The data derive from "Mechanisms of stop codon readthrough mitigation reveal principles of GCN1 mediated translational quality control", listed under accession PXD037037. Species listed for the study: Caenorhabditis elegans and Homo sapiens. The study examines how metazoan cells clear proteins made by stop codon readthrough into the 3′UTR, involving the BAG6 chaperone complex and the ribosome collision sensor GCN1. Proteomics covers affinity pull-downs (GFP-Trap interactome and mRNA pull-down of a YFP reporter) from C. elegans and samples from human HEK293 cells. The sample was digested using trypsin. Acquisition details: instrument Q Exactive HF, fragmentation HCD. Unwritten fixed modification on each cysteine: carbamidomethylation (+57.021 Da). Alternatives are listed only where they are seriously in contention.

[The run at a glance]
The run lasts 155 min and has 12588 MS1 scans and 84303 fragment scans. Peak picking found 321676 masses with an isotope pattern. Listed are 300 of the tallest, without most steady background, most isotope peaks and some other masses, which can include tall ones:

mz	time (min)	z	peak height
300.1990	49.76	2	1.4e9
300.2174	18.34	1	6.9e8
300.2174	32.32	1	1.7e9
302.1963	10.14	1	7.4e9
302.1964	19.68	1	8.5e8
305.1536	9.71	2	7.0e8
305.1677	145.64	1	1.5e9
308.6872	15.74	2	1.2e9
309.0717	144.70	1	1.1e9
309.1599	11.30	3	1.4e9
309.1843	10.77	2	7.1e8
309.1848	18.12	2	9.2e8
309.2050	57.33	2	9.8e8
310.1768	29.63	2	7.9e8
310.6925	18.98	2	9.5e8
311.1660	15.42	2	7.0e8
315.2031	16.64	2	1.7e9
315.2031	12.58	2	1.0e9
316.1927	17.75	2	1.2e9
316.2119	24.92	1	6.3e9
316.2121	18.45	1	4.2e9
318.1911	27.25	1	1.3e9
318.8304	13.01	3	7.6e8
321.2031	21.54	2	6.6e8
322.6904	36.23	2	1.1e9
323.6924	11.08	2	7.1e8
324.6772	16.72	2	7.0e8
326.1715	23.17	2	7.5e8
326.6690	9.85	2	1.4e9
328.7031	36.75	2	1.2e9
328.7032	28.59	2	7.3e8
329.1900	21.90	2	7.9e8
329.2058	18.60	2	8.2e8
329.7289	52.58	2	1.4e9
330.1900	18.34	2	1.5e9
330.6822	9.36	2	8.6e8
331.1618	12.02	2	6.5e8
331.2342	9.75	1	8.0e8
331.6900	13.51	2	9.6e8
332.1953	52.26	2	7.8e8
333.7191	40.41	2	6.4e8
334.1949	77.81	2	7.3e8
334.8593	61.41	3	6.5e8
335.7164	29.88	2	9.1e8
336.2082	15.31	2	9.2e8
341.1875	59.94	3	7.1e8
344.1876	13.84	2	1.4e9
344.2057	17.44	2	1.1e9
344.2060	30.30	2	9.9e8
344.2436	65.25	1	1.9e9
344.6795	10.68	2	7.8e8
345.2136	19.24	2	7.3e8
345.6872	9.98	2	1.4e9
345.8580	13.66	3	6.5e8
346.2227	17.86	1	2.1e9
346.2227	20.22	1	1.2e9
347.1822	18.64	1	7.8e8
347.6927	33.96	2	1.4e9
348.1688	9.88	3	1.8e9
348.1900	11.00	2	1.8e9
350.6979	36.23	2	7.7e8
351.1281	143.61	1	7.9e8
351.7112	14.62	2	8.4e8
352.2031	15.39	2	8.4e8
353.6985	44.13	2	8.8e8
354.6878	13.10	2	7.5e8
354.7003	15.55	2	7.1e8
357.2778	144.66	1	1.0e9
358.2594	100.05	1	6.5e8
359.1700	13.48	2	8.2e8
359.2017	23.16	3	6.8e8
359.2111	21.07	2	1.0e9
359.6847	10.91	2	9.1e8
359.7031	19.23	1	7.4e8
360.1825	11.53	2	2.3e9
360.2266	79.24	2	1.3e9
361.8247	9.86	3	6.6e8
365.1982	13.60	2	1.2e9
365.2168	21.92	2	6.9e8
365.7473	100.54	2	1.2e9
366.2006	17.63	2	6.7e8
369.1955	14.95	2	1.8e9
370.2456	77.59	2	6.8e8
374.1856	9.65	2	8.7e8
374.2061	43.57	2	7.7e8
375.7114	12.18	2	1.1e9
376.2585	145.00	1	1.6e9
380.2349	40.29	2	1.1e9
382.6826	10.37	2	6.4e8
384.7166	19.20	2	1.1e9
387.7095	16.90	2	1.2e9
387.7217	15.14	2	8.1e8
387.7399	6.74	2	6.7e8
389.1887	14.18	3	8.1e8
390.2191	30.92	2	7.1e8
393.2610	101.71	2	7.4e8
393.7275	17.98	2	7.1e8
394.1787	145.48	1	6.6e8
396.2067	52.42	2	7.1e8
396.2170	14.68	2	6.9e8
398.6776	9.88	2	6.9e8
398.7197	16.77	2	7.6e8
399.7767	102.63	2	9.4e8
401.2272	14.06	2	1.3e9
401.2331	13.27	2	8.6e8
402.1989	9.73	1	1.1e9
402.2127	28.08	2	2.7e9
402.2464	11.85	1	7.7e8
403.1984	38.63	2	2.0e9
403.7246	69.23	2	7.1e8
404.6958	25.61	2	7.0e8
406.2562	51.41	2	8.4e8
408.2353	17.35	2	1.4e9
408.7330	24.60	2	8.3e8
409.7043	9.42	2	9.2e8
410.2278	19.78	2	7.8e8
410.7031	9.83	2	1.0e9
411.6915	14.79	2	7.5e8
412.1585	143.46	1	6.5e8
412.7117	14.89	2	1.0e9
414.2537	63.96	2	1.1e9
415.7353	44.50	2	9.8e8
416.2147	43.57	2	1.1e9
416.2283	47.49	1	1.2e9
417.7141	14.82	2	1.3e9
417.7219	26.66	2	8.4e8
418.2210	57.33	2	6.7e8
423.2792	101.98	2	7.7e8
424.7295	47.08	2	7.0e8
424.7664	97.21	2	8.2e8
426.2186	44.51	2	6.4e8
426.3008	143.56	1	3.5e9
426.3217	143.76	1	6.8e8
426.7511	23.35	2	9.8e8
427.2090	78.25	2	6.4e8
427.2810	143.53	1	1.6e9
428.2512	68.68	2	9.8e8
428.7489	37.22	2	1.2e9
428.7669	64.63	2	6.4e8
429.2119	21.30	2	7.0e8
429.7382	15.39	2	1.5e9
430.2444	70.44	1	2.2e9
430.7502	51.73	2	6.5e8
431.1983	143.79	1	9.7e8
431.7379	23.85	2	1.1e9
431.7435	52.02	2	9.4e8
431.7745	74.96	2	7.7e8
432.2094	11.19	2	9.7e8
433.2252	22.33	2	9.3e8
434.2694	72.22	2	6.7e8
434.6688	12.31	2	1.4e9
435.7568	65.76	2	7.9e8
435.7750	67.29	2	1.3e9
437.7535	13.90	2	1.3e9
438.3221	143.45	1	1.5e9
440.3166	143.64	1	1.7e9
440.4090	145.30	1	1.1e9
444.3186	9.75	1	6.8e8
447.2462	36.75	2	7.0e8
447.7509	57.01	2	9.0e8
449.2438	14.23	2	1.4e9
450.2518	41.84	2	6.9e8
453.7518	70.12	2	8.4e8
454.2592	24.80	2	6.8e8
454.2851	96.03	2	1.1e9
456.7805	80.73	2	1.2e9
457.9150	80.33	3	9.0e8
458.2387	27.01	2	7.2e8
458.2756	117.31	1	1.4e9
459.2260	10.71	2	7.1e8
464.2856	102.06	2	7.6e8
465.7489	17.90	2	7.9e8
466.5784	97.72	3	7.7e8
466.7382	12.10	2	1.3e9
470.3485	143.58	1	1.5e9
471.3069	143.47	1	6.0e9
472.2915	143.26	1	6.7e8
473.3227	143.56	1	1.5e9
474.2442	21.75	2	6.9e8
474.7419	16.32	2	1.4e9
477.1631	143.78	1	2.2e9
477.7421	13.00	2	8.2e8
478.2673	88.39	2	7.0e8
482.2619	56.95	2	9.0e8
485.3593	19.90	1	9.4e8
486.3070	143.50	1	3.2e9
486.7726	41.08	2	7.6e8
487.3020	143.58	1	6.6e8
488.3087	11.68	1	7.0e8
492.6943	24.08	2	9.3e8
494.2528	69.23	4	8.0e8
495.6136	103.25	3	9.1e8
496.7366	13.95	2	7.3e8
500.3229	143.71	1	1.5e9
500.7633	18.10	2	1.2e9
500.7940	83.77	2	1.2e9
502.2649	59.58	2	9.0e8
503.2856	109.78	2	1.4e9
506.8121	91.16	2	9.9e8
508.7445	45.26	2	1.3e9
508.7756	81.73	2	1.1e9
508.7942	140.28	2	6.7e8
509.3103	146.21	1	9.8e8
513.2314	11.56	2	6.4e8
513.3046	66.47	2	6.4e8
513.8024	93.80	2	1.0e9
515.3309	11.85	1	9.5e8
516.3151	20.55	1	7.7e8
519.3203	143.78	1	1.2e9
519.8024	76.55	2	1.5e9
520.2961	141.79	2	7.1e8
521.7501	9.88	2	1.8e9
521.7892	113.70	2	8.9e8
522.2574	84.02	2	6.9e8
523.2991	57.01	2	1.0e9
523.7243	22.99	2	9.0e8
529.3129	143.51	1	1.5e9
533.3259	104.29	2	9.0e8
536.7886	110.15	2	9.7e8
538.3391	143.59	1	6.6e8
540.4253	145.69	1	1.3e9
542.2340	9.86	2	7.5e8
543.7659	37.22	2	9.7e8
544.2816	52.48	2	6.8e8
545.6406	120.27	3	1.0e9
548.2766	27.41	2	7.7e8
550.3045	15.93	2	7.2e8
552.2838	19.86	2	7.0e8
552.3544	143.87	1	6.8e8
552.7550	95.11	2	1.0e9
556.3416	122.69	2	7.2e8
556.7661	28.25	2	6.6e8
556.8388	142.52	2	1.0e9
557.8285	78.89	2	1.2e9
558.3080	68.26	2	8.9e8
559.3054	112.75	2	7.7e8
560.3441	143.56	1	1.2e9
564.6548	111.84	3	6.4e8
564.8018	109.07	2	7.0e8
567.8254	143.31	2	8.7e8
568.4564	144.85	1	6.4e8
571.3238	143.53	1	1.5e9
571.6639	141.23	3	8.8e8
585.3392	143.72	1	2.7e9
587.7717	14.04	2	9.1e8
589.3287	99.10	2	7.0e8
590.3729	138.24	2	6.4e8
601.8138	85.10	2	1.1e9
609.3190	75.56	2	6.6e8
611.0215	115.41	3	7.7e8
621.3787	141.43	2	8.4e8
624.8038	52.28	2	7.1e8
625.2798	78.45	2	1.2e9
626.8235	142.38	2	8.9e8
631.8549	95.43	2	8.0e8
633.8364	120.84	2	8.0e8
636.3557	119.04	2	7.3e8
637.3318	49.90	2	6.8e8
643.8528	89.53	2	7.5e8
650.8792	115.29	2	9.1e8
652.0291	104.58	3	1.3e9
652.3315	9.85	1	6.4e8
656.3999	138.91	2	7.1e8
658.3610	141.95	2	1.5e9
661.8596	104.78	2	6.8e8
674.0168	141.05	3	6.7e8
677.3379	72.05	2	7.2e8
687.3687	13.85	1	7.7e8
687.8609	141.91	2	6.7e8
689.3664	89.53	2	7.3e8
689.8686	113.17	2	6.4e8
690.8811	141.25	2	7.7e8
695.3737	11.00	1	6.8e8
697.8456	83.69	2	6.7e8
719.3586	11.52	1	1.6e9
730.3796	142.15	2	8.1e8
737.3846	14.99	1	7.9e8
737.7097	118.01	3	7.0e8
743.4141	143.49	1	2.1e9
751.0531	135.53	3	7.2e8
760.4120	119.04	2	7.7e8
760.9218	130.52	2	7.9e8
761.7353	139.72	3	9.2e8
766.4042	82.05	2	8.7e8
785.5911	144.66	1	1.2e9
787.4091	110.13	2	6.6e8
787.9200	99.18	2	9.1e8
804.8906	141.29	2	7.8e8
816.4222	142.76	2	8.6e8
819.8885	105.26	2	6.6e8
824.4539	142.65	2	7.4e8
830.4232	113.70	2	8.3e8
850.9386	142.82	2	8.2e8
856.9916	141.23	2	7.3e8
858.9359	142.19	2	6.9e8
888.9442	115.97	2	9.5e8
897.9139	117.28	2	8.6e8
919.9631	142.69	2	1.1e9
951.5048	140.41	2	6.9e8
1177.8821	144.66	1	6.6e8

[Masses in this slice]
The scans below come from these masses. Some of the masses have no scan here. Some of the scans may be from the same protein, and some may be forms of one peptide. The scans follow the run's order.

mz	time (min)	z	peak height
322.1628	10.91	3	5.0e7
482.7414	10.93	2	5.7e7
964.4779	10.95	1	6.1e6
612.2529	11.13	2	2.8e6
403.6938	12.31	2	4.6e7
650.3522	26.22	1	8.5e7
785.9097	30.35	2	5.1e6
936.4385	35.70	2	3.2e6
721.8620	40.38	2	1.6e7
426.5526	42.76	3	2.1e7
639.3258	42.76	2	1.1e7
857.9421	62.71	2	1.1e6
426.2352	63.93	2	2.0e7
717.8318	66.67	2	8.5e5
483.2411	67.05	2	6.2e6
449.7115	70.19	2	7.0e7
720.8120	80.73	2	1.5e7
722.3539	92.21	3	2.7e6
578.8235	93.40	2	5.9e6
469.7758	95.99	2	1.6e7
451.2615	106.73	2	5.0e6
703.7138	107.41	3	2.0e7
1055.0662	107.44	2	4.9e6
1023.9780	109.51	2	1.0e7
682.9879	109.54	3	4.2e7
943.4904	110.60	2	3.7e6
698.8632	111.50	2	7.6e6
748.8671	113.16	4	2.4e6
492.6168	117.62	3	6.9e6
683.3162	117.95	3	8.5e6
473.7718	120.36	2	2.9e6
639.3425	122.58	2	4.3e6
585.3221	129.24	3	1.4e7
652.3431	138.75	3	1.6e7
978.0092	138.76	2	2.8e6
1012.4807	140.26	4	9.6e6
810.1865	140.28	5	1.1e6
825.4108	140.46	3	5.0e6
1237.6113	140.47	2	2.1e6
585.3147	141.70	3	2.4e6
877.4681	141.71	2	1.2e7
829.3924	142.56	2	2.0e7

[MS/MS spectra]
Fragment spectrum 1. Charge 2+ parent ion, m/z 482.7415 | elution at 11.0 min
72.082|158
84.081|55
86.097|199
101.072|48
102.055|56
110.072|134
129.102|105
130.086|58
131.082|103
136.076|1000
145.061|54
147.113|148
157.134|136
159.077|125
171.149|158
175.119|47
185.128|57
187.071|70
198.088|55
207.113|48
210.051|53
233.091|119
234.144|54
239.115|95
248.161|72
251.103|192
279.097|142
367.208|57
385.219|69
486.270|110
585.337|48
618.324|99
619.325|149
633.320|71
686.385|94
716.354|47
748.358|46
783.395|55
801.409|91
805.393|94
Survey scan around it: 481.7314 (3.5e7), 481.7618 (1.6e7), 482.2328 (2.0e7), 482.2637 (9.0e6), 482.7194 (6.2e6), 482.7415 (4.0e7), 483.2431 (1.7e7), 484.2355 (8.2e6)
Annotation:
Imm-V 72.082
Imm-K-NH3 84.081
Imm-H 110.072
y1-H2O 129.102
y1-NH3 130.086
Imm-Y 136.076
y1 147.113
internal-TH 239.115
y2 248.161
a2 251.103
b2 279.097
y3-H2O 367.208
y3 385.219
y4 486.270
y5 585.337
y6 686.385
y7-H2O 783.395
y7 801.409
Interpretation: YDTVTHTK
Estimated confidence: 99%
Source protein: Phosphoenolpyruvate carboxykinase [GTP] (pck-2, O02286)

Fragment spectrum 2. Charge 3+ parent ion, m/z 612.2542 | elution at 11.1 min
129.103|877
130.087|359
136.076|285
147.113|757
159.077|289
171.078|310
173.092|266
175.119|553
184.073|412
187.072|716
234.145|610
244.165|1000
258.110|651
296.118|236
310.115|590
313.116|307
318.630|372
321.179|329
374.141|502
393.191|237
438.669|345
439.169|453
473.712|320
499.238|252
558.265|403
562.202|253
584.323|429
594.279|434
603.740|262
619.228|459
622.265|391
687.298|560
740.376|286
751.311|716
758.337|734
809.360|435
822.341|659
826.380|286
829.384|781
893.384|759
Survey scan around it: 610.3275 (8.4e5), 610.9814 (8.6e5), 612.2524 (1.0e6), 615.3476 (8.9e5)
Annotation:
y1-H2O 129.103
y1-NH3 130.087
y1 147.113
b4++ 184.073
y2 234.145
b3 310.115
y3 321.179
b7++ 374.141
b8++ 438.669
b8++ 13C 439.169
b6 619.228
y8-NH3 809.360
y15-NH3++ 822.341
y8 826.380
Interpretation: GDHGDHQEMDTSTTSSK isolated at M+2
Estimated confidence: 99%
Source protein: RRM domain-containing protein (CELE_H05C05.1, H2L0A8)

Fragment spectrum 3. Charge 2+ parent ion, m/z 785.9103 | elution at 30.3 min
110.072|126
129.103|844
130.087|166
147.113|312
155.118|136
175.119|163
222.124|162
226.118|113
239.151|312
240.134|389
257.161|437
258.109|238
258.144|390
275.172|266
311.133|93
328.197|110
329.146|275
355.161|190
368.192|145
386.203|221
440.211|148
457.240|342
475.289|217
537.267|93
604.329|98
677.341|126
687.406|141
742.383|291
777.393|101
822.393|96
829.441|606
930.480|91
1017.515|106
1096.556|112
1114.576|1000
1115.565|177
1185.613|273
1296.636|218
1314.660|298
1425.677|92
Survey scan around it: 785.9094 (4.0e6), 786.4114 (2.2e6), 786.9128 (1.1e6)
Annotation:
y1-H2O 129.103
y1-NH3 130.087
y1 147.113
internal-PQ 226.118
b2-H2O 239.151
b2-NH3 240.134
b2 257.161
internal-QE 258.109
y2-NH3 258.144
y2 275.172
internal-QEA-H2O 311.133
internal-QEA 329.146
internal-PQE 355.161
b3-H2O 368.192
b3 386.203
b4-NH3 440.211
b4 457.240
y4 475.289
b5-NH3 537.267
y5 604.329
b7 742.383
precursor-NH3++ 777.393
b8-NH3 822.393
y7 829.441
y8 930.480
y9 1017.515
y10-H2O 1096.556
y10 1114.576
y11 1185.613
b12 1296.636
y12 1314.660
y13-NH3 1425.677
Interpretation: KQEAPSTPQESIQK
Estimated confidence: 99%
Source protein: Charged multivesicular body protein 4b (vps-32.1, Q18886)

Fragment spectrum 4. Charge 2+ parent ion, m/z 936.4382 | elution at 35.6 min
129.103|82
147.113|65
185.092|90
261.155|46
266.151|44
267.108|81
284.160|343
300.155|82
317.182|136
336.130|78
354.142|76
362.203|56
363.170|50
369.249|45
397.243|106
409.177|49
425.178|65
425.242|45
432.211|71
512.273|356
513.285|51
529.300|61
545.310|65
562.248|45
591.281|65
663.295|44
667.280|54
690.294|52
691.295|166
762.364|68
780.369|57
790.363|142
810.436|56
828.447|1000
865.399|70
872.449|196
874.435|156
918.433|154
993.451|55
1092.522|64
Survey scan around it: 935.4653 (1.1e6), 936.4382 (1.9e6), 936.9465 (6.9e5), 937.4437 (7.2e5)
Annotation:
y1-H2O 129.103
y1 147.113
y2 261.155
b3-H2O 336.130
b3 354.142
y3 362.203
b4 425.178
b11++ 591.281
b6 667.280
b7-H2O 762.364
b7 780.369
y8 865.399
y9 993.451
y10 1092.522
Interpretation: ESHANQLVQSSAEETNK
Estimated confidence: 99%
Source protein: Huntington interacting protein related 1 (hipr-1, Q02328)

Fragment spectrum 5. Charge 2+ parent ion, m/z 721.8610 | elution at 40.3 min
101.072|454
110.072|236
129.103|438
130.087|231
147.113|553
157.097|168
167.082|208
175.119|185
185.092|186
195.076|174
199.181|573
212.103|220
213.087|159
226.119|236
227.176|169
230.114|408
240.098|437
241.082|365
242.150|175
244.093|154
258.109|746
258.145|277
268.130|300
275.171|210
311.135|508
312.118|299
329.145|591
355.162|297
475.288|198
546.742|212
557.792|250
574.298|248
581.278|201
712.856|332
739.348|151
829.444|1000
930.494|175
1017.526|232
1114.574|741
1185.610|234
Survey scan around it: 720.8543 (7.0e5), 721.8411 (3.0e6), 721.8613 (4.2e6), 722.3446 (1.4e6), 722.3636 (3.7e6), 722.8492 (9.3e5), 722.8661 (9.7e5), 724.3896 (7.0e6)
Compared with scan 3, the neutral mass is about 128.10 Da lighter. Recurring here: scan 3's y1, y2, y4, y7, y8, y9, y10 and y11. Moved by the same mass: scan 3's b3 to 258.109 (b2 here), b4 to 329.145 (b3 here).
Annotation:
a1 101.072
y1-H2O 129.103
y1-NH3 130.087
y1 147.113
internal-PS-CO 157.097
internal-PS-H2O 167.082
internal-PS 185.092
internal-PQ 226.119
a2 230.114
b2-H2O 240.098
b2-NH3 241.082
internal-IQ 242.150
b2 258.109
y2-NH3 258.145
y2 275.171
b3-H2O 311.135
b3-NH3 312.118
b3 329.145
internal-PQE 355.162
y4 475.288
y10++ 557.792
precursor-H2O++ 712.856
y7 829.444
y8 930.494
y9 1017.526
y10 1114.574
y11 1185.610
Interpretation: QEAPSTPQESIQK
Estimated confidence: 99%
Source protein: Charged multivesicular body protein 4b (vps-32.1, Q18886)

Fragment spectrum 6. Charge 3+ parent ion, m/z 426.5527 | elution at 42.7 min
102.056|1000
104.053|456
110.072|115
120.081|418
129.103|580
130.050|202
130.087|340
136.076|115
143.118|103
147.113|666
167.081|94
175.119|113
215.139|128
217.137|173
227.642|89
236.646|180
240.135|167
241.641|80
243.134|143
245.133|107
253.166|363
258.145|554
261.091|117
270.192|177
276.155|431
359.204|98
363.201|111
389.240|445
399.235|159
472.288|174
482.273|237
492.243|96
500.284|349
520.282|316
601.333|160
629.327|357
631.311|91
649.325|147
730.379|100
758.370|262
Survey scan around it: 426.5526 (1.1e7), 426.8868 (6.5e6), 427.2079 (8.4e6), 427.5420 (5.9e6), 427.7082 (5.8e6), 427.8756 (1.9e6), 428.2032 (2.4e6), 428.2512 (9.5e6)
Annotation:
Imm-E 102.056
Imm-M 104.053
y1-H2O 129.103
y1-NH3 130.087
y1 147.113
internal-LE-CO 215.139
internal-ML-CO 217.137
b4-H2O++ 241.641
internal-LE 243.134
internal-ML 245.133
b2-NH3 253.166
y2-H2O 258.145
internal-EM 261.091
b2 270.192
y2 276.155
y3 389.240
b3 399.235
a4 472.288
b4-H2O 482.273
b4 500.284
y4 520.282
a5 601.333
b5 629.327
y5-H2O 631.311
y5 649.325
a6 730.379
b6 758.370
Interpretation: LRETEEMLEK
Estimated confidence: 99%
Source protein: Charged multivesicular body protein 4b (vps-32.1, Q18886)

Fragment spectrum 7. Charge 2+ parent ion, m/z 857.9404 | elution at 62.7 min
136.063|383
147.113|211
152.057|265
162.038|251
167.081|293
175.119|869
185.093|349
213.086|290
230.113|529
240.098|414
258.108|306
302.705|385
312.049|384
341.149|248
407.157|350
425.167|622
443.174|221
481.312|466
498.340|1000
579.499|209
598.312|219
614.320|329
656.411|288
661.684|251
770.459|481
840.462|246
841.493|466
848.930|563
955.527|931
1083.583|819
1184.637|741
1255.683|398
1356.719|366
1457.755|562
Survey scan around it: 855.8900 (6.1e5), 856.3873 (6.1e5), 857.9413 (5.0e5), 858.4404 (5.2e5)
Annotation:
y1 175.119
a2 230.113
b2-H2O 240.098
b2 258.108
b3-H2O 341.149
b4-NH3 443.174
y4-NH3 481.312
y4 498.340
y6 656.411
y7 770.459
y8 841.493
precursor-H2O++ 848.930
y9 955.527
y10 1083.583
y11 1184.637
y12 1255.683
y13 1356.719
y14 1457.755
Interpretation: QETTATQNANSAPLLR
Estimated confidence: 99%
Source protein: HMG box domain-containing protein (swsn-3, Q9BL39)

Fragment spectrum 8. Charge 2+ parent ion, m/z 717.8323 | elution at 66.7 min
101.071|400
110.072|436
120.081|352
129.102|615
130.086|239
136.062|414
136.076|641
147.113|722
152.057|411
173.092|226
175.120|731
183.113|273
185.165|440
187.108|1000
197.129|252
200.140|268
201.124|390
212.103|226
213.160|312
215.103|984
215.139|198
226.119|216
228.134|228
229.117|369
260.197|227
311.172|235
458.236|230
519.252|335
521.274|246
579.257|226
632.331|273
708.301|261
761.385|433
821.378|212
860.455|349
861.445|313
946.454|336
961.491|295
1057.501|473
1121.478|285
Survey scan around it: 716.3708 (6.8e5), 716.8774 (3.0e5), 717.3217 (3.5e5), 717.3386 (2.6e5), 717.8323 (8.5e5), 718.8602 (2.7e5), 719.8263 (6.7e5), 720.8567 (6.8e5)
Annotation:
Imm-Q 101.071
y1 175.120
a2 187.108
b2 215.103
y4 579.257
y5 708.301
y6 821.378
Interpretation: DVVGNELEQEM(ox)R
Estimated confidence: 99%
Source protein: Huntington interacting protein related 1 (hipr-1, Q02328)

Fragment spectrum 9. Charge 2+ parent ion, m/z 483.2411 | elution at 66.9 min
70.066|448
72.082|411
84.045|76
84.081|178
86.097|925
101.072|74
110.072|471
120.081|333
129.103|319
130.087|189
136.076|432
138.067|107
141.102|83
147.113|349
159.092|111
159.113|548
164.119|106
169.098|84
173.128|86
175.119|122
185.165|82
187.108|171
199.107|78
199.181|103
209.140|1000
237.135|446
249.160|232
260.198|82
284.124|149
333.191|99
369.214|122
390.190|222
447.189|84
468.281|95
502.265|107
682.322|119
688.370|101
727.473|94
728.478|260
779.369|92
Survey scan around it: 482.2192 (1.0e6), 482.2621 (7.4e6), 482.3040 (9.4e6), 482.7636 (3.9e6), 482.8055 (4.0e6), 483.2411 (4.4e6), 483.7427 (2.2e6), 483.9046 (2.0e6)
Annotation:
Imm-P 70.066
Imm-V 72.082
Imm-K-NH3 84.081
y1-H2O 129.103
y1-NH3 130.087
Imm-Y 136.076
y1 147.113
Imm-W 159.092
a2 159.113
b2-H2O 169.098
b2 187.108
internal-PAD 284.124
y2 333.191
y6++ 390.190
internal-PADY 447.189
y5 682.322
y6 779.369
Interpretation: SVPADYWK
Estimated confidence: 95%
Source protein: Phosphoenolpyruvate carboxykinase [GTP] (pck-2, O02286)

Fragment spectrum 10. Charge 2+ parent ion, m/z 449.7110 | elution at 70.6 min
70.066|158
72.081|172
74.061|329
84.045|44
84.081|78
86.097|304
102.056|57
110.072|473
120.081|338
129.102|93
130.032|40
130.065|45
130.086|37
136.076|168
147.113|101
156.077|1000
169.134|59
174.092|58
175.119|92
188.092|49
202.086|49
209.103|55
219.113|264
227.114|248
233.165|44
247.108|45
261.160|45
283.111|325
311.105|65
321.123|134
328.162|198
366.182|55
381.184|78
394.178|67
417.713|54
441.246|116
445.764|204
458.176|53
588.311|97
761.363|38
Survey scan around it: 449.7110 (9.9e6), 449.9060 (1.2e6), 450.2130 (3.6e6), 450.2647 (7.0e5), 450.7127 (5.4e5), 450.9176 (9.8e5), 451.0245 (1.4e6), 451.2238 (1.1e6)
Annotation: none made
Interpretation: no reliable match

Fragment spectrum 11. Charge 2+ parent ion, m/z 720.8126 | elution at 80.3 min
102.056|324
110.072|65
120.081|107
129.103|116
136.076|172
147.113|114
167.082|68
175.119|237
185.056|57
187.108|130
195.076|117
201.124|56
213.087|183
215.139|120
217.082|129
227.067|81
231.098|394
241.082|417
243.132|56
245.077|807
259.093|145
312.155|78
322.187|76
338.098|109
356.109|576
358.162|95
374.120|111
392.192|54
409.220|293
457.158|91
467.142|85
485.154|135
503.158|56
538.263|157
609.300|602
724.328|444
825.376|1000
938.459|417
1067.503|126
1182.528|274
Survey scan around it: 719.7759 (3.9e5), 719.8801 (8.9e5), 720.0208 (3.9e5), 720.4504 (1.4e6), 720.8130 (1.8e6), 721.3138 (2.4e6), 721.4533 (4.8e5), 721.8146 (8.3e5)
Annotation:
a1 102.056
Imm-F 120.081
y1 175.119
internal-LT 215.139
internal-TD 217.082
internal-ED-H2O 227.067
a2 231.098
b2-H2O 241.082
internal-EL 243.132
internal-ED 245.077
b2 259.093
y2 322.187
b3-H2O 356.109
internal-DEL 358.162
b3 374.120
y3-NH3 392.192
y3 409.220
b4-H2O 485.154
b4 503.158
y4 538.263
y5 609.300
y6 724.328
y7 825.376
y8 938.459
y9 1067.503
y10 1182.528
Interpretation: EEDELTDAESFR
Estimated confidence: 99%
Source protein: Mitochondrial carrier (mtch-1, H2KYJ5)

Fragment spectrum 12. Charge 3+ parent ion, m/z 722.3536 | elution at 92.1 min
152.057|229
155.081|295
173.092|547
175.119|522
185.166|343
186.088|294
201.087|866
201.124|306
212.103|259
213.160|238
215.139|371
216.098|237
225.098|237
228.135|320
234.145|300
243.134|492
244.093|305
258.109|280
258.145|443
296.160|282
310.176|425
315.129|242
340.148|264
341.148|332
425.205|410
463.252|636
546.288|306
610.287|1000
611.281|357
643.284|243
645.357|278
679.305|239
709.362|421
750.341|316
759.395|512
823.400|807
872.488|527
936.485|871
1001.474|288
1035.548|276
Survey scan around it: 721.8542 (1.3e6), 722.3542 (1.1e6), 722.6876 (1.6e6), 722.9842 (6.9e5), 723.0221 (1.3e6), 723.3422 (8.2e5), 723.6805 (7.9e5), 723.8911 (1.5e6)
Annotation:
a2 173.092
internal-VL-CO 185.166
internal-NA 186.088
b2 201.087
internal-VL 213.160
internal-LE-CO 215.139
internal-TN 216.098
internal-LN 228.135
y2 234.145
internal-LE 243.134
internal-EN 244.093
b3-H2O 296.160
internal-ENA 315.129
b4-H2O 425.205
y5 463.252
y6-CH4SO 546.288
y6 610.287
y7-CH4SO 645.357
y7 709.362
y8 823.400
y9-CH4SO 872.488
y9 936.485
y10 1035.548
Interpretation: EALENASTNAEVLNVM(ox)GTASK
Estimated confidence: 90%
Source protein: Charged multivesicular body protein 4b (vps-32.1, Q18886)

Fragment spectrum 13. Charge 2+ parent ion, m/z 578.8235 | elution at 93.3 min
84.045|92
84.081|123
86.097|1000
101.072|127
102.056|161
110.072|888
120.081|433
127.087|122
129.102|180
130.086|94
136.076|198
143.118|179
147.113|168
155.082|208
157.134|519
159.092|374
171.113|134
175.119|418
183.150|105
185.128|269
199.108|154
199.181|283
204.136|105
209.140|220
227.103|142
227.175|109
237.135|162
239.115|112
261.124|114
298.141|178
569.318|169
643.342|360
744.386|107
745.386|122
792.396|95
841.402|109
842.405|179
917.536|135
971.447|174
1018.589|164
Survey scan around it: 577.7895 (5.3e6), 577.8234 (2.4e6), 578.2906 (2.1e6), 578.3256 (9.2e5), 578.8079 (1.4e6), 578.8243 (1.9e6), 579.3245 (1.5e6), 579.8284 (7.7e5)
Annotation:
Imm-K-NH3 84.081
Imm-L/I 86.097
y1-H2O 129.102
y1-NH3 130.086
y1 147.113
Imm-W 159.092
a2 199.181
b2 227.175
y7 643.342
y8 744.386
Interpretation: LLWTPSGPASK
Estimated confidence: 90%
Source protein: Phosphatidic acid phosphatase type 2/haloperoxidase domain-containing protein (plpp-1.1, H2KZD2)

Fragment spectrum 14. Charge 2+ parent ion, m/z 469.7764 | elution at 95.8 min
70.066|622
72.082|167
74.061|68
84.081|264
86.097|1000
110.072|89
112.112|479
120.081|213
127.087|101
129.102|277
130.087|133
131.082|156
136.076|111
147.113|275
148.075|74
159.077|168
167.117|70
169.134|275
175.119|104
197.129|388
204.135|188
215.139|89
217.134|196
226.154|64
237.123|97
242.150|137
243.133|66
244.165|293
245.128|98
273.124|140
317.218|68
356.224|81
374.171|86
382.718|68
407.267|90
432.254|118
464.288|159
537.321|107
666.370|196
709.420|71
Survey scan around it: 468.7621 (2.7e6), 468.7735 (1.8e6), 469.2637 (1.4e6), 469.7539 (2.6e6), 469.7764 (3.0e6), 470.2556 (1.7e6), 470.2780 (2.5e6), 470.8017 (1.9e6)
Annotation: none made
Interpretation: none found

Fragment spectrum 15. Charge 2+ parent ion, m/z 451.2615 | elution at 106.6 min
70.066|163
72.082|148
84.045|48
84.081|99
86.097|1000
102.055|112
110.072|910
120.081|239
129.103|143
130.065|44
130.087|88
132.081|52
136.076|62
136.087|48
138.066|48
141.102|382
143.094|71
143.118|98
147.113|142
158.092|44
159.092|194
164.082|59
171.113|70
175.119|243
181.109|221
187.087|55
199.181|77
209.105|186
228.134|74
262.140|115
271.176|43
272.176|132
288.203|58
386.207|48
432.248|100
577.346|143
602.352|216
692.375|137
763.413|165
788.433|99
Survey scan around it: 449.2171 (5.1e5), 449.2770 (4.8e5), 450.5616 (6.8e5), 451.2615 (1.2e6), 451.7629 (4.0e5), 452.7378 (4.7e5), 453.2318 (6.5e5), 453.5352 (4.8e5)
Annotation:
Imm-K-NH3 84.081
Imm-L/I 86.097
y1-H2O 129.103
y1-NH3 130.087
y1 147.113
Imm-W 159.092
internal-GIG 228.134
y2 262.140
a2 272.176
y7-NH3++ 386.207
y4 432.248
y6 602.352
y7 788.433
Interpretation: IWGIGLDK
Estimated confidence: 99%
Source protein: Protein irg-1 (irg-1, O16327)

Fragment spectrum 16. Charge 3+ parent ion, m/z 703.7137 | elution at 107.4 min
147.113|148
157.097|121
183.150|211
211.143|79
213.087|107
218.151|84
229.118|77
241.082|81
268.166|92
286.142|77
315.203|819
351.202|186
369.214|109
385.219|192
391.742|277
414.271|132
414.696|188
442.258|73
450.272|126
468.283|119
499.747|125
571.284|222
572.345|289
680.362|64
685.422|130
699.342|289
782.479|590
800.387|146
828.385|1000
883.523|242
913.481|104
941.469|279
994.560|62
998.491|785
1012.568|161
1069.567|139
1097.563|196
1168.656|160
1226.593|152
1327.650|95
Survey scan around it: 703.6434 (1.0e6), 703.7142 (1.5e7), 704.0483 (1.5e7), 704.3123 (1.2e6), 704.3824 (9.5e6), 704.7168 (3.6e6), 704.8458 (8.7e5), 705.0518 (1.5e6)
Annotation:
y1 147.113
internal-GV 157.097
internal-PI-CO 183.150
internal-PI 211.143
y2 218.151
internal-LD 229.118
internal-PIG 268.166
b5++ 286.142
y3 315.203
internal-TPIG 369.214
b3 385.219
y8++ 391.742
y4 414.271
b7++ 414.696
internal-PIGTV 468.283
b9++ 499.747
b5 571.284
y6 572.345
y7 685.422
b6 699.342
y8 782.479
a7 800.387
b7 828.385
y9 883.523
b8 941.469
y10-H2O 994.560
b9 998.491
y10 1012.568
a10 1069.567
b10 1097.563
y12 1168.656
b11 1226.593
b12 1327.650
Interpretation: RLDGEQEIGVETPIGTVPAK
Estimated confidence: 99%
Source protein: Phosphoenolpyruvate carboxykinase [GTP] (pck-2, O02286)

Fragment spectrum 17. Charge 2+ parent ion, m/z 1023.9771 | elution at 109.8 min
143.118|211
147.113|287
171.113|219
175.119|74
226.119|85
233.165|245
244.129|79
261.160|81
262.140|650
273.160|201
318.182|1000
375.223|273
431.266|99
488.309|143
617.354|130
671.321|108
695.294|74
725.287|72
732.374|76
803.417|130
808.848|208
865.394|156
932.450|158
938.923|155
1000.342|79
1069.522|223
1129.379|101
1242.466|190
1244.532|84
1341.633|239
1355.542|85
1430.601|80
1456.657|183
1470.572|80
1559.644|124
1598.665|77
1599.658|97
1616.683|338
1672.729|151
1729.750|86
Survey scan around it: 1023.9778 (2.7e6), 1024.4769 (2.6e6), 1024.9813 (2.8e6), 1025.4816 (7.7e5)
Annotation:
a2 143.118
y1 147.113
b2 171.113
internal-IF-CO 233.165
y2-H2O 244.129
internal-IF 261.160
y2 262.140
b3 318.182
y3 375.223
b4 431.266
y4 488.309
y5 617.354
y12++ 671.321
y6 732.374
y7 803.417
y14++ 808.848
y15++ 865.394
y8 932.450
y16++ 938.923
y9 1069.522
b11 1244.532
y12 1341.633
b13 1430.601
y13 1456.657
b14 1559.644
y14-H2O 1598.665
y14-NH3 1599.658
y14 1616.683
b15 1672.729
Interpretation: GIFICDGSQHEADELIDK
Estimated confidence: 99%
Source protein: Phosphoenolpyruvate carboxykinase [GTP] (pck-2, O02286)

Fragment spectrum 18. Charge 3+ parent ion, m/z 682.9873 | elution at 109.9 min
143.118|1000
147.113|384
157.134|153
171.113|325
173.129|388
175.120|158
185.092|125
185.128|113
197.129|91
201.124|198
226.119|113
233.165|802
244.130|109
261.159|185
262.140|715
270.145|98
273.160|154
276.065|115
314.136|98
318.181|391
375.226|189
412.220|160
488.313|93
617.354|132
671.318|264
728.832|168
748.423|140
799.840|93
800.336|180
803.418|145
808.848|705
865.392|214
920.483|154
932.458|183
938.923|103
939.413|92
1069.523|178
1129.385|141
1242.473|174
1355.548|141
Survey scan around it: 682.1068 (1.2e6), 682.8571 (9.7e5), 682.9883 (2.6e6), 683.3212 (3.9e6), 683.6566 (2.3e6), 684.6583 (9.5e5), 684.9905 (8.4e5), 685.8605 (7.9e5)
The same neutral mass as scan 17, at another charge and at about the same time. Recurring here: that scan's y5, y7, y8, y9, y12++, y14++, y15++ and y16++.
Annotation:
a2 143.118
y1 147.113
b2 171.113
internal-IF-CO 233.165
y2-H2O 244.130
internal-IF 261.159
y2 262.140
internal-CD 276.065
b3 318.181
y3 375.226
y4 488.313
y5 617.354
y12++ 671.318
y13++ 728.832
y14-H2O++ 799.840
y14-NH3++ 800.336
y7 803.418
y14++ 808.848
y15++ 865.392
y8 932.458
y16++ 938.923
y9 1069.523
Interpretation: GIFICDGSQHEADELIDK
Estimated confidence: 99%
Source protein: Phosphoenolpyruvate carboxykinase [GTP] (pck-2, O02286)

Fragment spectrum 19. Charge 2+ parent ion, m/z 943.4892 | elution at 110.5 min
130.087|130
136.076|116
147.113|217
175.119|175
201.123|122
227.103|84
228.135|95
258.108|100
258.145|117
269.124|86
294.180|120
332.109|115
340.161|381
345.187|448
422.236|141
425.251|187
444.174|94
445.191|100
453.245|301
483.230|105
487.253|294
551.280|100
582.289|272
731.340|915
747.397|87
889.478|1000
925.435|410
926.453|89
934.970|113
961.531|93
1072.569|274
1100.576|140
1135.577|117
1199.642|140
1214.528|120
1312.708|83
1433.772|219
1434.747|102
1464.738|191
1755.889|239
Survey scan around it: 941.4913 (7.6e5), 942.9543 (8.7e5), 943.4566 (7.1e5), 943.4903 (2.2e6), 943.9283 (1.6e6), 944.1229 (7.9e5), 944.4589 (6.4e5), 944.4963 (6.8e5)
Annotation:
y1-NH3 130.087
y1 147.113
y2-NH3 258.145
y3 422.236
b4 483.230
y4 551.280
b8 925.435
precursor-NH3++ 934.970
y8 961.531
y9-H2O 1072.569
b10 1135.577
b13 1464.738
Interpretation: RNPDELAEPLTVEFQK
Estimated confidence: 90%
Source protein: Matrin-type domain-containing protein (prp-9, Q22469)

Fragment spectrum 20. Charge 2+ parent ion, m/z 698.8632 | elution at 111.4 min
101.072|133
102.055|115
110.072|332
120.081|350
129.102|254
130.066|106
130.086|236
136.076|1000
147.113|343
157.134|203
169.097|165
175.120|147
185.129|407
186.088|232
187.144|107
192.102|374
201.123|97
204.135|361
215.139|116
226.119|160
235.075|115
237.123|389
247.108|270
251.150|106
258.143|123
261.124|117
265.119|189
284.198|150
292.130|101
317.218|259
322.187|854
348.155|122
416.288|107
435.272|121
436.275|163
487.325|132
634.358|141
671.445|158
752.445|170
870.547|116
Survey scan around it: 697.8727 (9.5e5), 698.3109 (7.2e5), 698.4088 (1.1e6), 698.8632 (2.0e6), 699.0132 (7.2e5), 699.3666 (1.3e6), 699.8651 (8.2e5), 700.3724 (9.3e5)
Annotation:
y1-H2O 129.102
y1-NH3 130.086
Imm-Y 136.076
y1 147.113
y2 204.135
a2 237.123
b2-H2O 247.108
b2 265.119
internal-LAV 284.198
y3 317.218
b3-H2O 348.155
y4 416.288
y5 487.325
y7 671.445
Interpretation: YTTCAQ(deam)ALAVIGK
Estimated confidence: 80%
Next best: YTTCAQALAVIGK isolated at M+1 (confidence 15%)
The extra dalton could be deamidation or an isotope peak.
Source protein: Mitochondrial carrier (mtch-1, H2KYJ5)

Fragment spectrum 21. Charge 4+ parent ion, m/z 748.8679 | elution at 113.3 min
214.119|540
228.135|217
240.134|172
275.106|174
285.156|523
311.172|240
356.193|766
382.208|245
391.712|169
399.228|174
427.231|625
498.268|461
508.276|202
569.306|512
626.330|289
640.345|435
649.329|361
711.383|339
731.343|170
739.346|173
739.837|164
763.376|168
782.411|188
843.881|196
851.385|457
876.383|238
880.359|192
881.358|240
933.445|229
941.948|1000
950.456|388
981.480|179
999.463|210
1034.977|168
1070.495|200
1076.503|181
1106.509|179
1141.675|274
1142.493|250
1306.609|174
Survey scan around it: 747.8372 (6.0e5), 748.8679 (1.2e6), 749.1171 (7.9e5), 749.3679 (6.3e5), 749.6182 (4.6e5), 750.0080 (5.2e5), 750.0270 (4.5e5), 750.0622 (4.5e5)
Annotation:
b3 214.119
internal-NI 228.135
b4 285.156
b5 356.193
b6 427.231
b7 498.268
b8 569.306
b9 640.345
y6 649.329
b10 711.383
b11 782.411
y16++ 843.881
y8 851.385
y18++ 941.948
y9 950.456
y19++ 999.463
y20++ 1034.977
y21++ 1070.495
y12 1306.609
Interpretation: AAAAAAAAAAAAAADPVAGDHENIVSDSTQASR
Estimated confidence: 99%
Source protein: RRM domain-containing protein (CELE_H05C05.1, H2L0A8)

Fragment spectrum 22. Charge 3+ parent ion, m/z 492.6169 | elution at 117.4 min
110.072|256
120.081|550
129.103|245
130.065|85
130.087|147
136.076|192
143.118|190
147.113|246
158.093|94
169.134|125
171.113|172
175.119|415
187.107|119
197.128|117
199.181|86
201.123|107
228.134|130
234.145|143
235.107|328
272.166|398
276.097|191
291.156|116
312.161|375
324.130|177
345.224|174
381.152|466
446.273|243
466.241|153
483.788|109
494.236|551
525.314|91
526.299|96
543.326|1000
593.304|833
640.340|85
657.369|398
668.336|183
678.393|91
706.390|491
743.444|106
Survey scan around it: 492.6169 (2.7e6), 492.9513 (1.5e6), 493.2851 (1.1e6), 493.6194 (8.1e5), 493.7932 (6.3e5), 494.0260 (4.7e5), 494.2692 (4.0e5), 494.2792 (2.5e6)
Annotation:
Imm-H 110.072
internal-GI-CO 143.118
y1-NH3 158.093
internal-GI 171.113
y1 175.119
internal-IN 228.134
y5++ 272.166
b3 324.130
y3 345.224
b4 381.152
y4 446.273
a5 466.241
b5 494.236
y5-H2O 525.314
y5-NH3 526.299
y5 543.326
b6 593.304
y6-NH3 640.340
y6 657.369
a7 678.393
b7 706.390
Interpretation: DAHGIVLINPTGLR
Estimated confidence: 99%
Source protein: AB hydrolase-1 domain-containing protein (CELE_Y73C8B.3, Q9N4E2)

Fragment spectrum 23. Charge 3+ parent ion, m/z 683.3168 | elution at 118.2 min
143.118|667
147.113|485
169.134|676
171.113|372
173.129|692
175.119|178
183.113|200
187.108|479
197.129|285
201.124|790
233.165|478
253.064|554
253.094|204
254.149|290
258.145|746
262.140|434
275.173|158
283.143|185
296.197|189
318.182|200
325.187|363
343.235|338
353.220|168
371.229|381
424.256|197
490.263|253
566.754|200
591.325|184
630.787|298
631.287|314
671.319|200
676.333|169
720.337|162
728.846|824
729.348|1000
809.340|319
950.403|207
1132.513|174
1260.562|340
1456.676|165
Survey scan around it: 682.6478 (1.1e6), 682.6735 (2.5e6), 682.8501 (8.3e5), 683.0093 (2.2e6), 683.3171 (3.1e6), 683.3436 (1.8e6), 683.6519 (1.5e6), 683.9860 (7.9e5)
Annotation:
a2 143.118
y1 147.113
b2 171.113
y2 262.140
b3 318.182
y14++ 809.340
Interpretation: GIFICDGSQ(deam)HEADELIDK
Estimated confidence: 50%
Source protein: Phosphoenolpyruvate carboxykinase [GTP] (pck-2, O02286), if the peptide is right

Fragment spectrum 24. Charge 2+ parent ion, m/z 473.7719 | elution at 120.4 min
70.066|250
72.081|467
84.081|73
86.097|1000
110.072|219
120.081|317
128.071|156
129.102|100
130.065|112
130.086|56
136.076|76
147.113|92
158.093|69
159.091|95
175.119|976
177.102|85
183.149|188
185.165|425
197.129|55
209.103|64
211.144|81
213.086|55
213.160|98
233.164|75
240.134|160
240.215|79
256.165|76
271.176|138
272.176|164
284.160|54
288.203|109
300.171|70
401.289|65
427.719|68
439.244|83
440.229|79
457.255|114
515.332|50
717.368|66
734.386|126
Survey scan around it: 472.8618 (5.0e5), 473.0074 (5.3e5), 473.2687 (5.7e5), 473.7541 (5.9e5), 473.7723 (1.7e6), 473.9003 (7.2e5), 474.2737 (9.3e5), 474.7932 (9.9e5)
Annotation:
Imm-V 72.081
Imm-L/I 86.097
y1-NH3 158.093
Imm-W 159.091
y1 175.119
a2 185.165
b2 213.160
y2-NH3 271.176
y2 288.203
y3 401.289
y5 734.386
Interpretation: VIDW(diox)IIR
Estimated confidence: 55%
Next best: VLDW(diox)ILR (confidence 30%)
Leucine and isoleucine cannot be told apart here.
Source protein: Phosphoenolpyruvate carboxykinase [GTP] (pck-2, O02286)

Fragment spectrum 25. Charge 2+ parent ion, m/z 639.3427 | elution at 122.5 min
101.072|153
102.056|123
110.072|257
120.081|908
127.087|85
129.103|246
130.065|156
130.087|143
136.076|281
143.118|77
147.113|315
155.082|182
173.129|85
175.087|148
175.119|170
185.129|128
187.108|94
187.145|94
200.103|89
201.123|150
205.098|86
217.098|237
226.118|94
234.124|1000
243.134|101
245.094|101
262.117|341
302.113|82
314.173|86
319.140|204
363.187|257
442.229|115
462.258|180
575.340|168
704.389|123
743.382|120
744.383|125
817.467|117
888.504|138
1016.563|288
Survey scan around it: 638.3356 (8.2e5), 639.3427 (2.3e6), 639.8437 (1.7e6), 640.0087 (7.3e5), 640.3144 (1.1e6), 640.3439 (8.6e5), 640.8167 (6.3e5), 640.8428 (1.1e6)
Annotation:
Imm-E 102.056
Imm-F 120.081
y1-H2O 129.103
y1-NH3 130.087
y1 147.113
internal-VT-CO 173.129
internal-AL 185.129
internal-GAA 200.103
internal-VT 201.123
internal-FG 205.098
a2 234.124
internal-LE 243.134
b2-NH3 245.094
b2 262.117
b3-NH3 302.113
internal-ALE 314.173
b3 319.140
y3 363.187
y4 462.258
y5 575.340
y6 704.389
y7 817.467
y8 888.504
y10 1016.563
Interpretation: NFGAALEIVTDK
Estimated confidence: 99%
Source protein: Eukaryotic peptide chain release factor subunit 1 (erfa-1, O16520)

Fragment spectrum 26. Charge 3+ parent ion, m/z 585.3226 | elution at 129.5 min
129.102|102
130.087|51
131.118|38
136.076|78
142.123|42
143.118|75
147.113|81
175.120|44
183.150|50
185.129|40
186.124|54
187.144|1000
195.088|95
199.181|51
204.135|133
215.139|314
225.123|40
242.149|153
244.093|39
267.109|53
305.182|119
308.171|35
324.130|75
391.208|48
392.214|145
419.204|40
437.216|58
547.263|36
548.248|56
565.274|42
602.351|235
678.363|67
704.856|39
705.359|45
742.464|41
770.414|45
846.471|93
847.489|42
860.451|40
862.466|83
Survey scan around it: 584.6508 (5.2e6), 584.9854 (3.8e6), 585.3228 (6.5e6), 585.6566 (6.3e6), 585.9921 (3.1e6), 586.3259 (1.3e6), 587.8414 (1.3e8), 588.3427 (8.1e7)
Annotation:
y1-H2O 129.102
y1-NH3 130.087
y1 147.113
y2-H2O 186.124
a2 187.144
internal-GH 195.088
y2 204.135
b2 215.139
internal-IQ 242.149
internal-HE 267.109
y3 305.182
internal-LGH 308.171
internal-GHE 324.130
y4 392.214
internal-LGHE 437.216
y6 602.351
y13-NH3++ 705.359
y14++ 770.414
y8 862.466
Interpretation: TLIQLGHEP(ox)FPLSTGK
Estimated confidence: 25%
Next best: TLIQLGH(ox)EPFPLSTGK (confidence 10%)
The peaks do not settle the modification site.
Source protein: Mitochondrial carrier (mtch-1, H2KYJ5), if the peptide is right

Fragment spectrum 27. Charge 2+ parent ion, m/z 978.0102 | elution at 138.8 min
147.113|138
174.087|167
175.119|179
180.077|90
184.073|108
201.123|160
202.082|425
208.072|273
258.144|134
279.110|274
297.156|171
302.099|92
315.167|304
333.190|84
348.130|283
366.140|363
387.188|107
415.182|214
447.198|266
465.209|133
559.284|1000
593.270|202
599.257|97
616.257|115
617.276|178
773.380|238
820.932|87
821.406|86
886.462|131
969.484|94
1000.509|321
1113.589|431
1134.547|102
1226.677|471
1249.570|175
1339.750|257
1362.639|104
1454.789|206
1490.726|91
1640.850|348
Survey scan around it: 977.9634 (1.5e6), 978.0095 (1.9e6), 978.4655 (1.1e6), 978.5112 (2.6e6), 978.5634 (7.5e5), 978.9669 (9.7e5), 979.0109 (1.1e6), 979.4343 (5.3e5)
Annotation:
y1 147.113
a2 174.087
b2-H2O 184.073
internal-SL 201.123
b2 202.082
y2-H2O 258.144
b3-H2O 297.156
internal-GED 302.099
b3 315.167
y3-H2O 387.188
internal-LGED 415.182
b6 616.257
y5 617.276
y6 773.380
y14++ 820.932
y7 886.462
precursor-NH3++ 969.484
y8 1000.509
y9 1113.589
y10 1226.677
y11 1339.750
y12 1454.789
y14 1640.850
Interpretation: NSLGEDILLNLRPDEEK
Estimated confidence: 99%
Source protein: Eukaryotic peptide chain release factor subunit 1 (erfa-1, O16520)

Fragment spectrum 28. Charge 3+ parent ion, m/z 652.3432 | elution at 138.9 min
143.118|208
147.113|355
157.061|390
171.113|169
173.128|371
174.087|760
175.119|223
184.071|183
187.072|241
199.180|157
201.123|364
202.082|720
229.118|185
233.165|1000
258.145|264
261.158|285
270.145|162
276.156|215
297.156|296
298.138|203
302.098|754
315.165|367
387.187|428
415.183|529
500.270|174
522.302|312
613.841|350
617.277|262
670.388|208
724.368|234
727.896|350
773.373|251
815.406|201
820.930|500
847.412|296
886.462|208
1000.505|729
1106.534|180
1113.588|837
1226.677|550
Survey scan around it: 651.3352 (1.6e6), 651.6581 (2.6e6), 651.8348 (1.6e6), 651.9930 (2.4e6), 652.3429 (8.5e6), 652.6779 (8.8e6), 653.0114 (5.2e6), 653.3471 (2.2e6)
The same neutral mass as scan 27, at another charge and at about the same time. Recurring here: scan 27's y1, y5, y6, y7, y8, y9, y10 and y14++.
Annotation:
internal-LG-CO 143.118
y1 147.113
internal-LG 171.113
internal-SL-CO 173.128
a2 174.087
b2-H2O 184.071
internal-GE 187.072
internal-SL 201.123
b2 202.082
internal-DI 229.118
y2-H2O 258.145
y2 276.156
b3-H2O 297.156
b3-NH3 298.138
internal-GED 302.098
b3 315.165
y3-H2O 387.187
internal-LGED 415.183
y10++ 613.841
y5 617.277
y11++ 670.388
y12++ 727.896
y6 773.373
y14++ 820.930
y7 886.462
y8 1000.505
y9 1113.588
y10 1226.677
Interpretation: NSLGEDILLNLRPDEEK
Estimated confidence: 99%
Source protein: Eukaryotic peptide chain release factor subunit 1 (erfa-1, O16520)

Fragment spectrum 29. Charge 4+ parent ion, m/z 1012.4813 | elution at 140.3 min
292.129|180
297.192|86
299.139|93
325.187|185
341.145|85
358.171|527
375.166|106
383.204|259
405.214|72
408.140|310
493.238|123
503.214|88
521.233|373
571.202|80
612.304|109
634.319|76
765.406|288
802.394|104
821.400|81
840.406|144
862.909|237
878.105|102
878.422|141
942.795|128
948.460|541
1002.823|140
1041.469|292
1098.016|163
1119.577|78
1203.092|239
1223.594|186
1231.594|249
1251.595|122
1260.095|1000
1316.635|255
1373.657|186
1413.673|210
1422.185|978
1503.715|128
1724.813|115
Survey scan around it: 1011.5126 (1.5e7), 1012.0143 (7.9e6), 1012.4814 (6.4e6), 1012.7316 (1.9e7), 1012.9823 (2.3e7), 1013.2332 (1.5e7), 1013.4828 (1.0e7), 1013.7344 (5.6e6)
Annotation:
internal-QY 292.129
internal-PNI 325.187
b3-NH3 341.145
b3 358.171
internal-YPN 375.166
y6++ 383.204
internal-QYI 405.214
internal-DEY 408.140
a4 493.238
b4 521.233
internal-DEYY 571.202
y10++ 612.304
b5 634.319
y6 765.406
y20+++ 802.394
y21+++ 821.400
y22+++ 840.406
y14++ 862.909
y23+++ 878.105
y25+++ 948.460
y26+++ 1002.823
b8 1041.469
y18++ 1098.016
y20++ 1203.092
y10 1223.594
y21++ 1231.594
y22-NH3++ 1251.595
y22++ 1260.095
y23++ 1316.635
y24++ 1373.657
y25-NH3++ 1413.673
y25++ 1422.185
y26++ 1503.715
y14 1724.813
Interpretation: TQQYIDEYYPNIGGPLLNQDKEEDELTDAESFRR
Estimated confidence: 90%
Source protein: Mitochondrial carrier (mtch-1, H2KYJ5)

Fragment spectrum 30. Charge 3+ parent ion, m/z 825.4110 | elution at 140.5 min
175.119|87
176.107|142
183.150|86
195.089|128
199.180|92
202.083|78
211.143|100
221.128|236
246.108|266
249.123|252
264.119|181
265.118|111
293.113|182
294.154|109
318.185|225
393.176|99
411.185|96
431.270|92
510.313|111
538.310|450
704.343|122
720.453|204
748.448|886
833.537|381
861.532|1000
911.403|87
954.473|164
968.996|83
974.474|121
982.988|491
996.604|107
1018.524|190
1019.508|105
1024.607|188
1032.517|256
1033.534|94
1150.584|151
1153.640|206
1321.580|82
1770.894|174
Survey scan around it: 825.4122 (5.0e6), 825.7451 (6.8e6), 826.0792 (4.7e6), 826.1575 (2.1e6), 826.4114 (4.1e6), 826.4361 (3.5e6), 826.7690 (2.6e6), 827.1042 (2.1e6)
Annotation:
internal-PL-CO 183.150
internal-HG 195.089
internal-NS 202.083
internal-PL 211.143
internal-FT-CO 221.128
y3-H2O 246.108
internal-FT 249.123
y3 264.119
internal-YE-CO 265.118
internal-YE 293.113
b6++ 318.185
y4-H2O 393.176
y4 411.185
b8++ 431.270
a5 510.313
b5 538.310
y7 704.343
a7 720.453
b7 748.448
a8 833.537
b8 861.532
b16++ 954.473
b17-NH3++ 974.474
b17++ 982.988
a9 996.604
b9 1024.607
b18++ 1032.517
b10 1153.640
y12 1321.580
b15 1770.894
Interpretation: RPQGVPLIYETNSWEHGVFTGS
Estimated confidence: 99%
Source protein: Phosphoenolpyruvate carboxykinase [GTP] (pck-2, O02286)

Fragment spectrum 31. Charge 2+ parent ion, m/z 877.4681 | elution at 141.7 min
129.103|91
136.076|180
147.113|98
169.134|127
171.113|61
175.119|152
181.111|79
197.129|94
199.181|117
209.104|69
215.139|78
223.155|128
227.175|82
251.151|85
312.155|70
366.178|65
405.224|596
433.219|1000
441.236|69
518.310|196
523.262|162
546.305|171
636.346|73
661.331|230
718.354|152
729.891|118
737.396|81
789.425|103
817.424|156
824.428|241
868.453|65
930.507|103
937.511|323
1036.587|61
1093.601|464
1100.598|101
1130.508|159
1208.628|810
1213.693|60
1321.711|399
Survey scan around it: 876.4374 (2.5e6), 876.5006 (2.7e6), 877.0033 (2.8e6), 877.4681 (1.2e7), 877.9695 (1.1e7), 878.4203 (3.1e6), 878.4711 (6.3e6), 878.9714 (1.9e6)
Annotation:
Imm-Y 136.076
internal-IG 171.113
y1 175.119
a2 197.129
internal-AH 209.104
internal-TI 215.139
internal-HI-CO 223.155
internal-HI 251.151
internal-HID 366.178
a4 405.224
b4 433.219
a5 518.310
y4 523.262
b5 546.305
y5 636.346
b6 661.331
b7 718.354
y13++ 729.891
y6 737.396
a8 789.425
b8 817.424
y7 824.428
precursor-H2O++ 868.453
b9 930.507
y8 937.511
y9 1036.587
y10 1093.601
y11 1208.628
y12 1321.711
Interpretation: (pyro)-QLAHIDGVLSTIGYQR
Estimated confidence: 99%
Source protein: Charged multivesicular body protein 4b (vps-32.1, Q18886)

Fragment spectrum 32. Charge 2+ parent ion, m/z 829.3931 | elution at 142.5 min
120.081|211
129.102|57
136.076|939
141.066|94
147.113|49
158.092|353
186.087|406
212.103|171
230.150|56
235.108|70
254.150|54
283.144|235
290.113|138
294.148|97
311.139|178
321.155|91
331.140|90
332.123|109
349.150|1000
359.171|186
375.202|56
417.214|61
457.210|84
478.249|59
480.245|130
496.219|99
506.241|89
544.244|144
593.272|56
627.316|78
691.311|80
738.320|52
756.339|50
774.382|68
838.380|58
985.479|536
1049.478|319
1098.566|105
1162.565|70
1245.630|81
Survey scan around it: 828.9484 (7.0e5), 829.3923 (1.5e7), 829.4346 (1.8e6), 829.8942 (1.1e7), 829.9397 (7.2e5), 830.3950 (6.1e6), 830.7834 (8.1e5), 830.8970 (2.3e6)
Annotation:
Imm-F 120.081
y1-H2O 129.102
Imm-Y 136.076
y1 147.113
a2 158.092
b2 186.087
internal-PN 212.103
y2-CH4SO 230.150
internal-AY 235.108
internal-YF-CO 283.144
y2 294.148
internal-YF 311.139
a3 321.155
b3-H2O 331.140
b3-NH3 332.123
b3 349.150
internal-PNF 359.171
y3 457.210
y4-CH4SO 480.245
b4 496.219
internal-PNFF 506.241
y4 544.244
internal-PNFFS 593.272
y5-CH4SO 627.316
y5 691.311
internal-PNFFSY 756.339
y6-CH4SO 774.382
y6 838.380
y8-CH4SO 985.479
y8 1049.478
y9-CH4SO 1098.566
y9 1162.565
y10-CH4SO 1245.630
Interpretation: NAYFLPNFFSYM(ox)K
Estimated confidence: 99%
Source protein: Mitochondrial carrier (mtch-1, H2KYJ5)

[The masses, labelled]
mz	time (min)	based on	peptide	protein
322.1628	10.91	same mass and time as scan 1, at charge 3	YDTVTHTK	pck-2
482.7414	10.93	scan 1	YDTVTHTK	pck-2
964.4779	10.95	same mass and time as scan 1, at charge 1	YDTVTHTK	pck-2
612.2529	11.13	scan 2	GDHGDHQEMDTSTTSSK isolated at M+2	RRM domain-containing protein (H2L0A8)
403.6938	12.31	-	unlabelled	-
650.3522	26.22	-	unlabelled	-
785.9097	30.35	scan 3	KQEAPSTPQESIQK	vps-32.1
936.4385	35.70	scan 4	ESHANQLVQSSAEETNK	hipr-1
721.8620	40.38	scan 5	QEAPSTPQESIQK	vps-32.1
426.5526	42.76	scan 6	LRETEEMLEK	vps-32.1
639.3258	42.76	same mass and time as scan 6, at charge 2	LRETEEMLEK	vps-32.1
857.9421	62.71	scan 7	QETTATQNANSAPLLR	swsn-3
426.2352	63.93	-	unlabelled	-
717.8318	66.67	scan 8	DVVGNELEQEM(ox)R	hipr-1
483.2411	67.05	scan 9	SVPADYWK	pck-2
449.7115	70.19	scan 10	unlabelled	-
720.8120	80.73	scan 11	EEDELTDAESFR	mtch-1
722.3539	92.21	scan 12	EALENASTNAEVLNVM(ox)GTASK	vps-32.1
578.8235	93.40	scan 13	LLWTPSGPASK	plpp-1.1
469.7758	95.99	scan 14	unlabelled	-
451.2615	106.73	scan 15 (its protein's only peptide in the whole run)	IWGIGLDK	irg-1 (rests on one peptide)
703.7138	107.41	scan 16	RLDGEQEIGVETPIGTVPAK	pck-2
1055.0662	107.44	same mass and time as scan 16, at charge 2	RLDGEQEIGVETPIGTVPAK	pck-2
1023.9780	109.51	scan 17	GIFICDGSQHEADELIDK	pck-2
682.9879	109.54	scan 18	GIFICDGSQHEADELIDK	pck-2
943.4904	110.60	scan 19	RNPDELAEPLTVEFQK	prp-9
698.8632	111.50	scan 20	YTTCAQ(deam)ALAVIGK (uncertain)	mtch-1
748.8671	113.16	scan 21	AAAAAAAAAAAAAADPVAGDHENIVSDSTQASR	RRM domain-containing protein (H2L0A8)
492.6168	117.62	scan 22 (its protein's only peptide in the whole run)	DAHGIVLINPTGLR	AB hydrolase-1 domain-containing protein (Q9N4E2) (rests on one peptide)
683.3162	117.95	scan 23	GIFICDGSQ(deam)HEADELIDK (only a guess)	pck-2, if the peptide is right
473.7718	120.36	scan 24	VIDW(diox)IIR (I or L uncertain)	pck-2
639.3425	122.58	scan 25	NFGAALEIVTDK	erfa-1
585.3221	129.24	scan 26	TLIQLGHEP(ox)FPLSTGK (only a guess)	mtch-1, if the peptide is right
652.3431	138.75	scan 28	NSLGEDILLNLRPDEEK	erfa-1
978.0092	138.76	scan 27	NSLGEDILLNLRPDEEK	erfa-1
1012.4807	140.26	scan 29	TQQYIDEYYPNIGGPLLNQDKEEDELTDAESFRR	mtch-1
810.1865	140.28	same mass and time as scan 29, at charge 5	TQQYIDEYYPNIGGPLLNQDKEEDELTDAESFRR	mtch-1
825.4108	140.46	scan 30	RPQGVPLIYETNSWEHGVFTGS	pck-2
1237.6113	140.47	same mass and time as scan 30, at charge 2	RPQGVPLIYETNSWEHGVFTGS	pck-2
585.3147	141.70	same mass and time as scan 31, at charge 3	(pyro)-QLAHIDGVLSTIGYQR	vps-32.1
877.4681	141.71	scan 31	(pyro)-QLAHIDGVLSTIGYQR	vps-32.1
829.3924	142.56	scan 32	NAYFLPNFFSYM(ox)K	mtch-1

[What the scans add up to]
- Scans 1, 9, 16, 17, 18, 24 and 30: 6 peptides of Phosphoenolpyruvate carboxykinase [GTP] (pck-2, O02286). These scans cover residues 72-89, 130-137, 469-490, 567-593 and 611-618 of its 654 residues. Scan 23 may belong here too.
- Scans 2 and 21: 2 peptides of RRM domain-containing protein (CELE_H05C05.1, H2L0A8). These scans cover residues 458-490 and 671-687 of its 903 residues.
- Scans 3, 5, 6, 12 and 31: 5 peptides of Charged multivesicular body protein 4b (vps-32.1, Q18886). These scans cover residues 12-35 and 75-111 of its 221 residues.
- Scans 4 and 8: 2 peptides of Huntington interacting protein related 1 (hipr-1, Q02328). These scans cover residues 516-532 and 679-690 of its 927 residues.
- Scans 11, 20, 29 and 32: 4 peptides of Mitochondrial carrier (mtch-1, H2KYJ5). These scans cover residues 65-77, 109-142 and 182-194 of its 342 residues. Scan 26 may belong here too.
- Scans 25, 27 and 28: 2 peptides of Eukaryotic peptide chain release factor subunit 1 (erfa-1, O16520). These scans cover residues 343-359 and 391-402 of its 593 residues.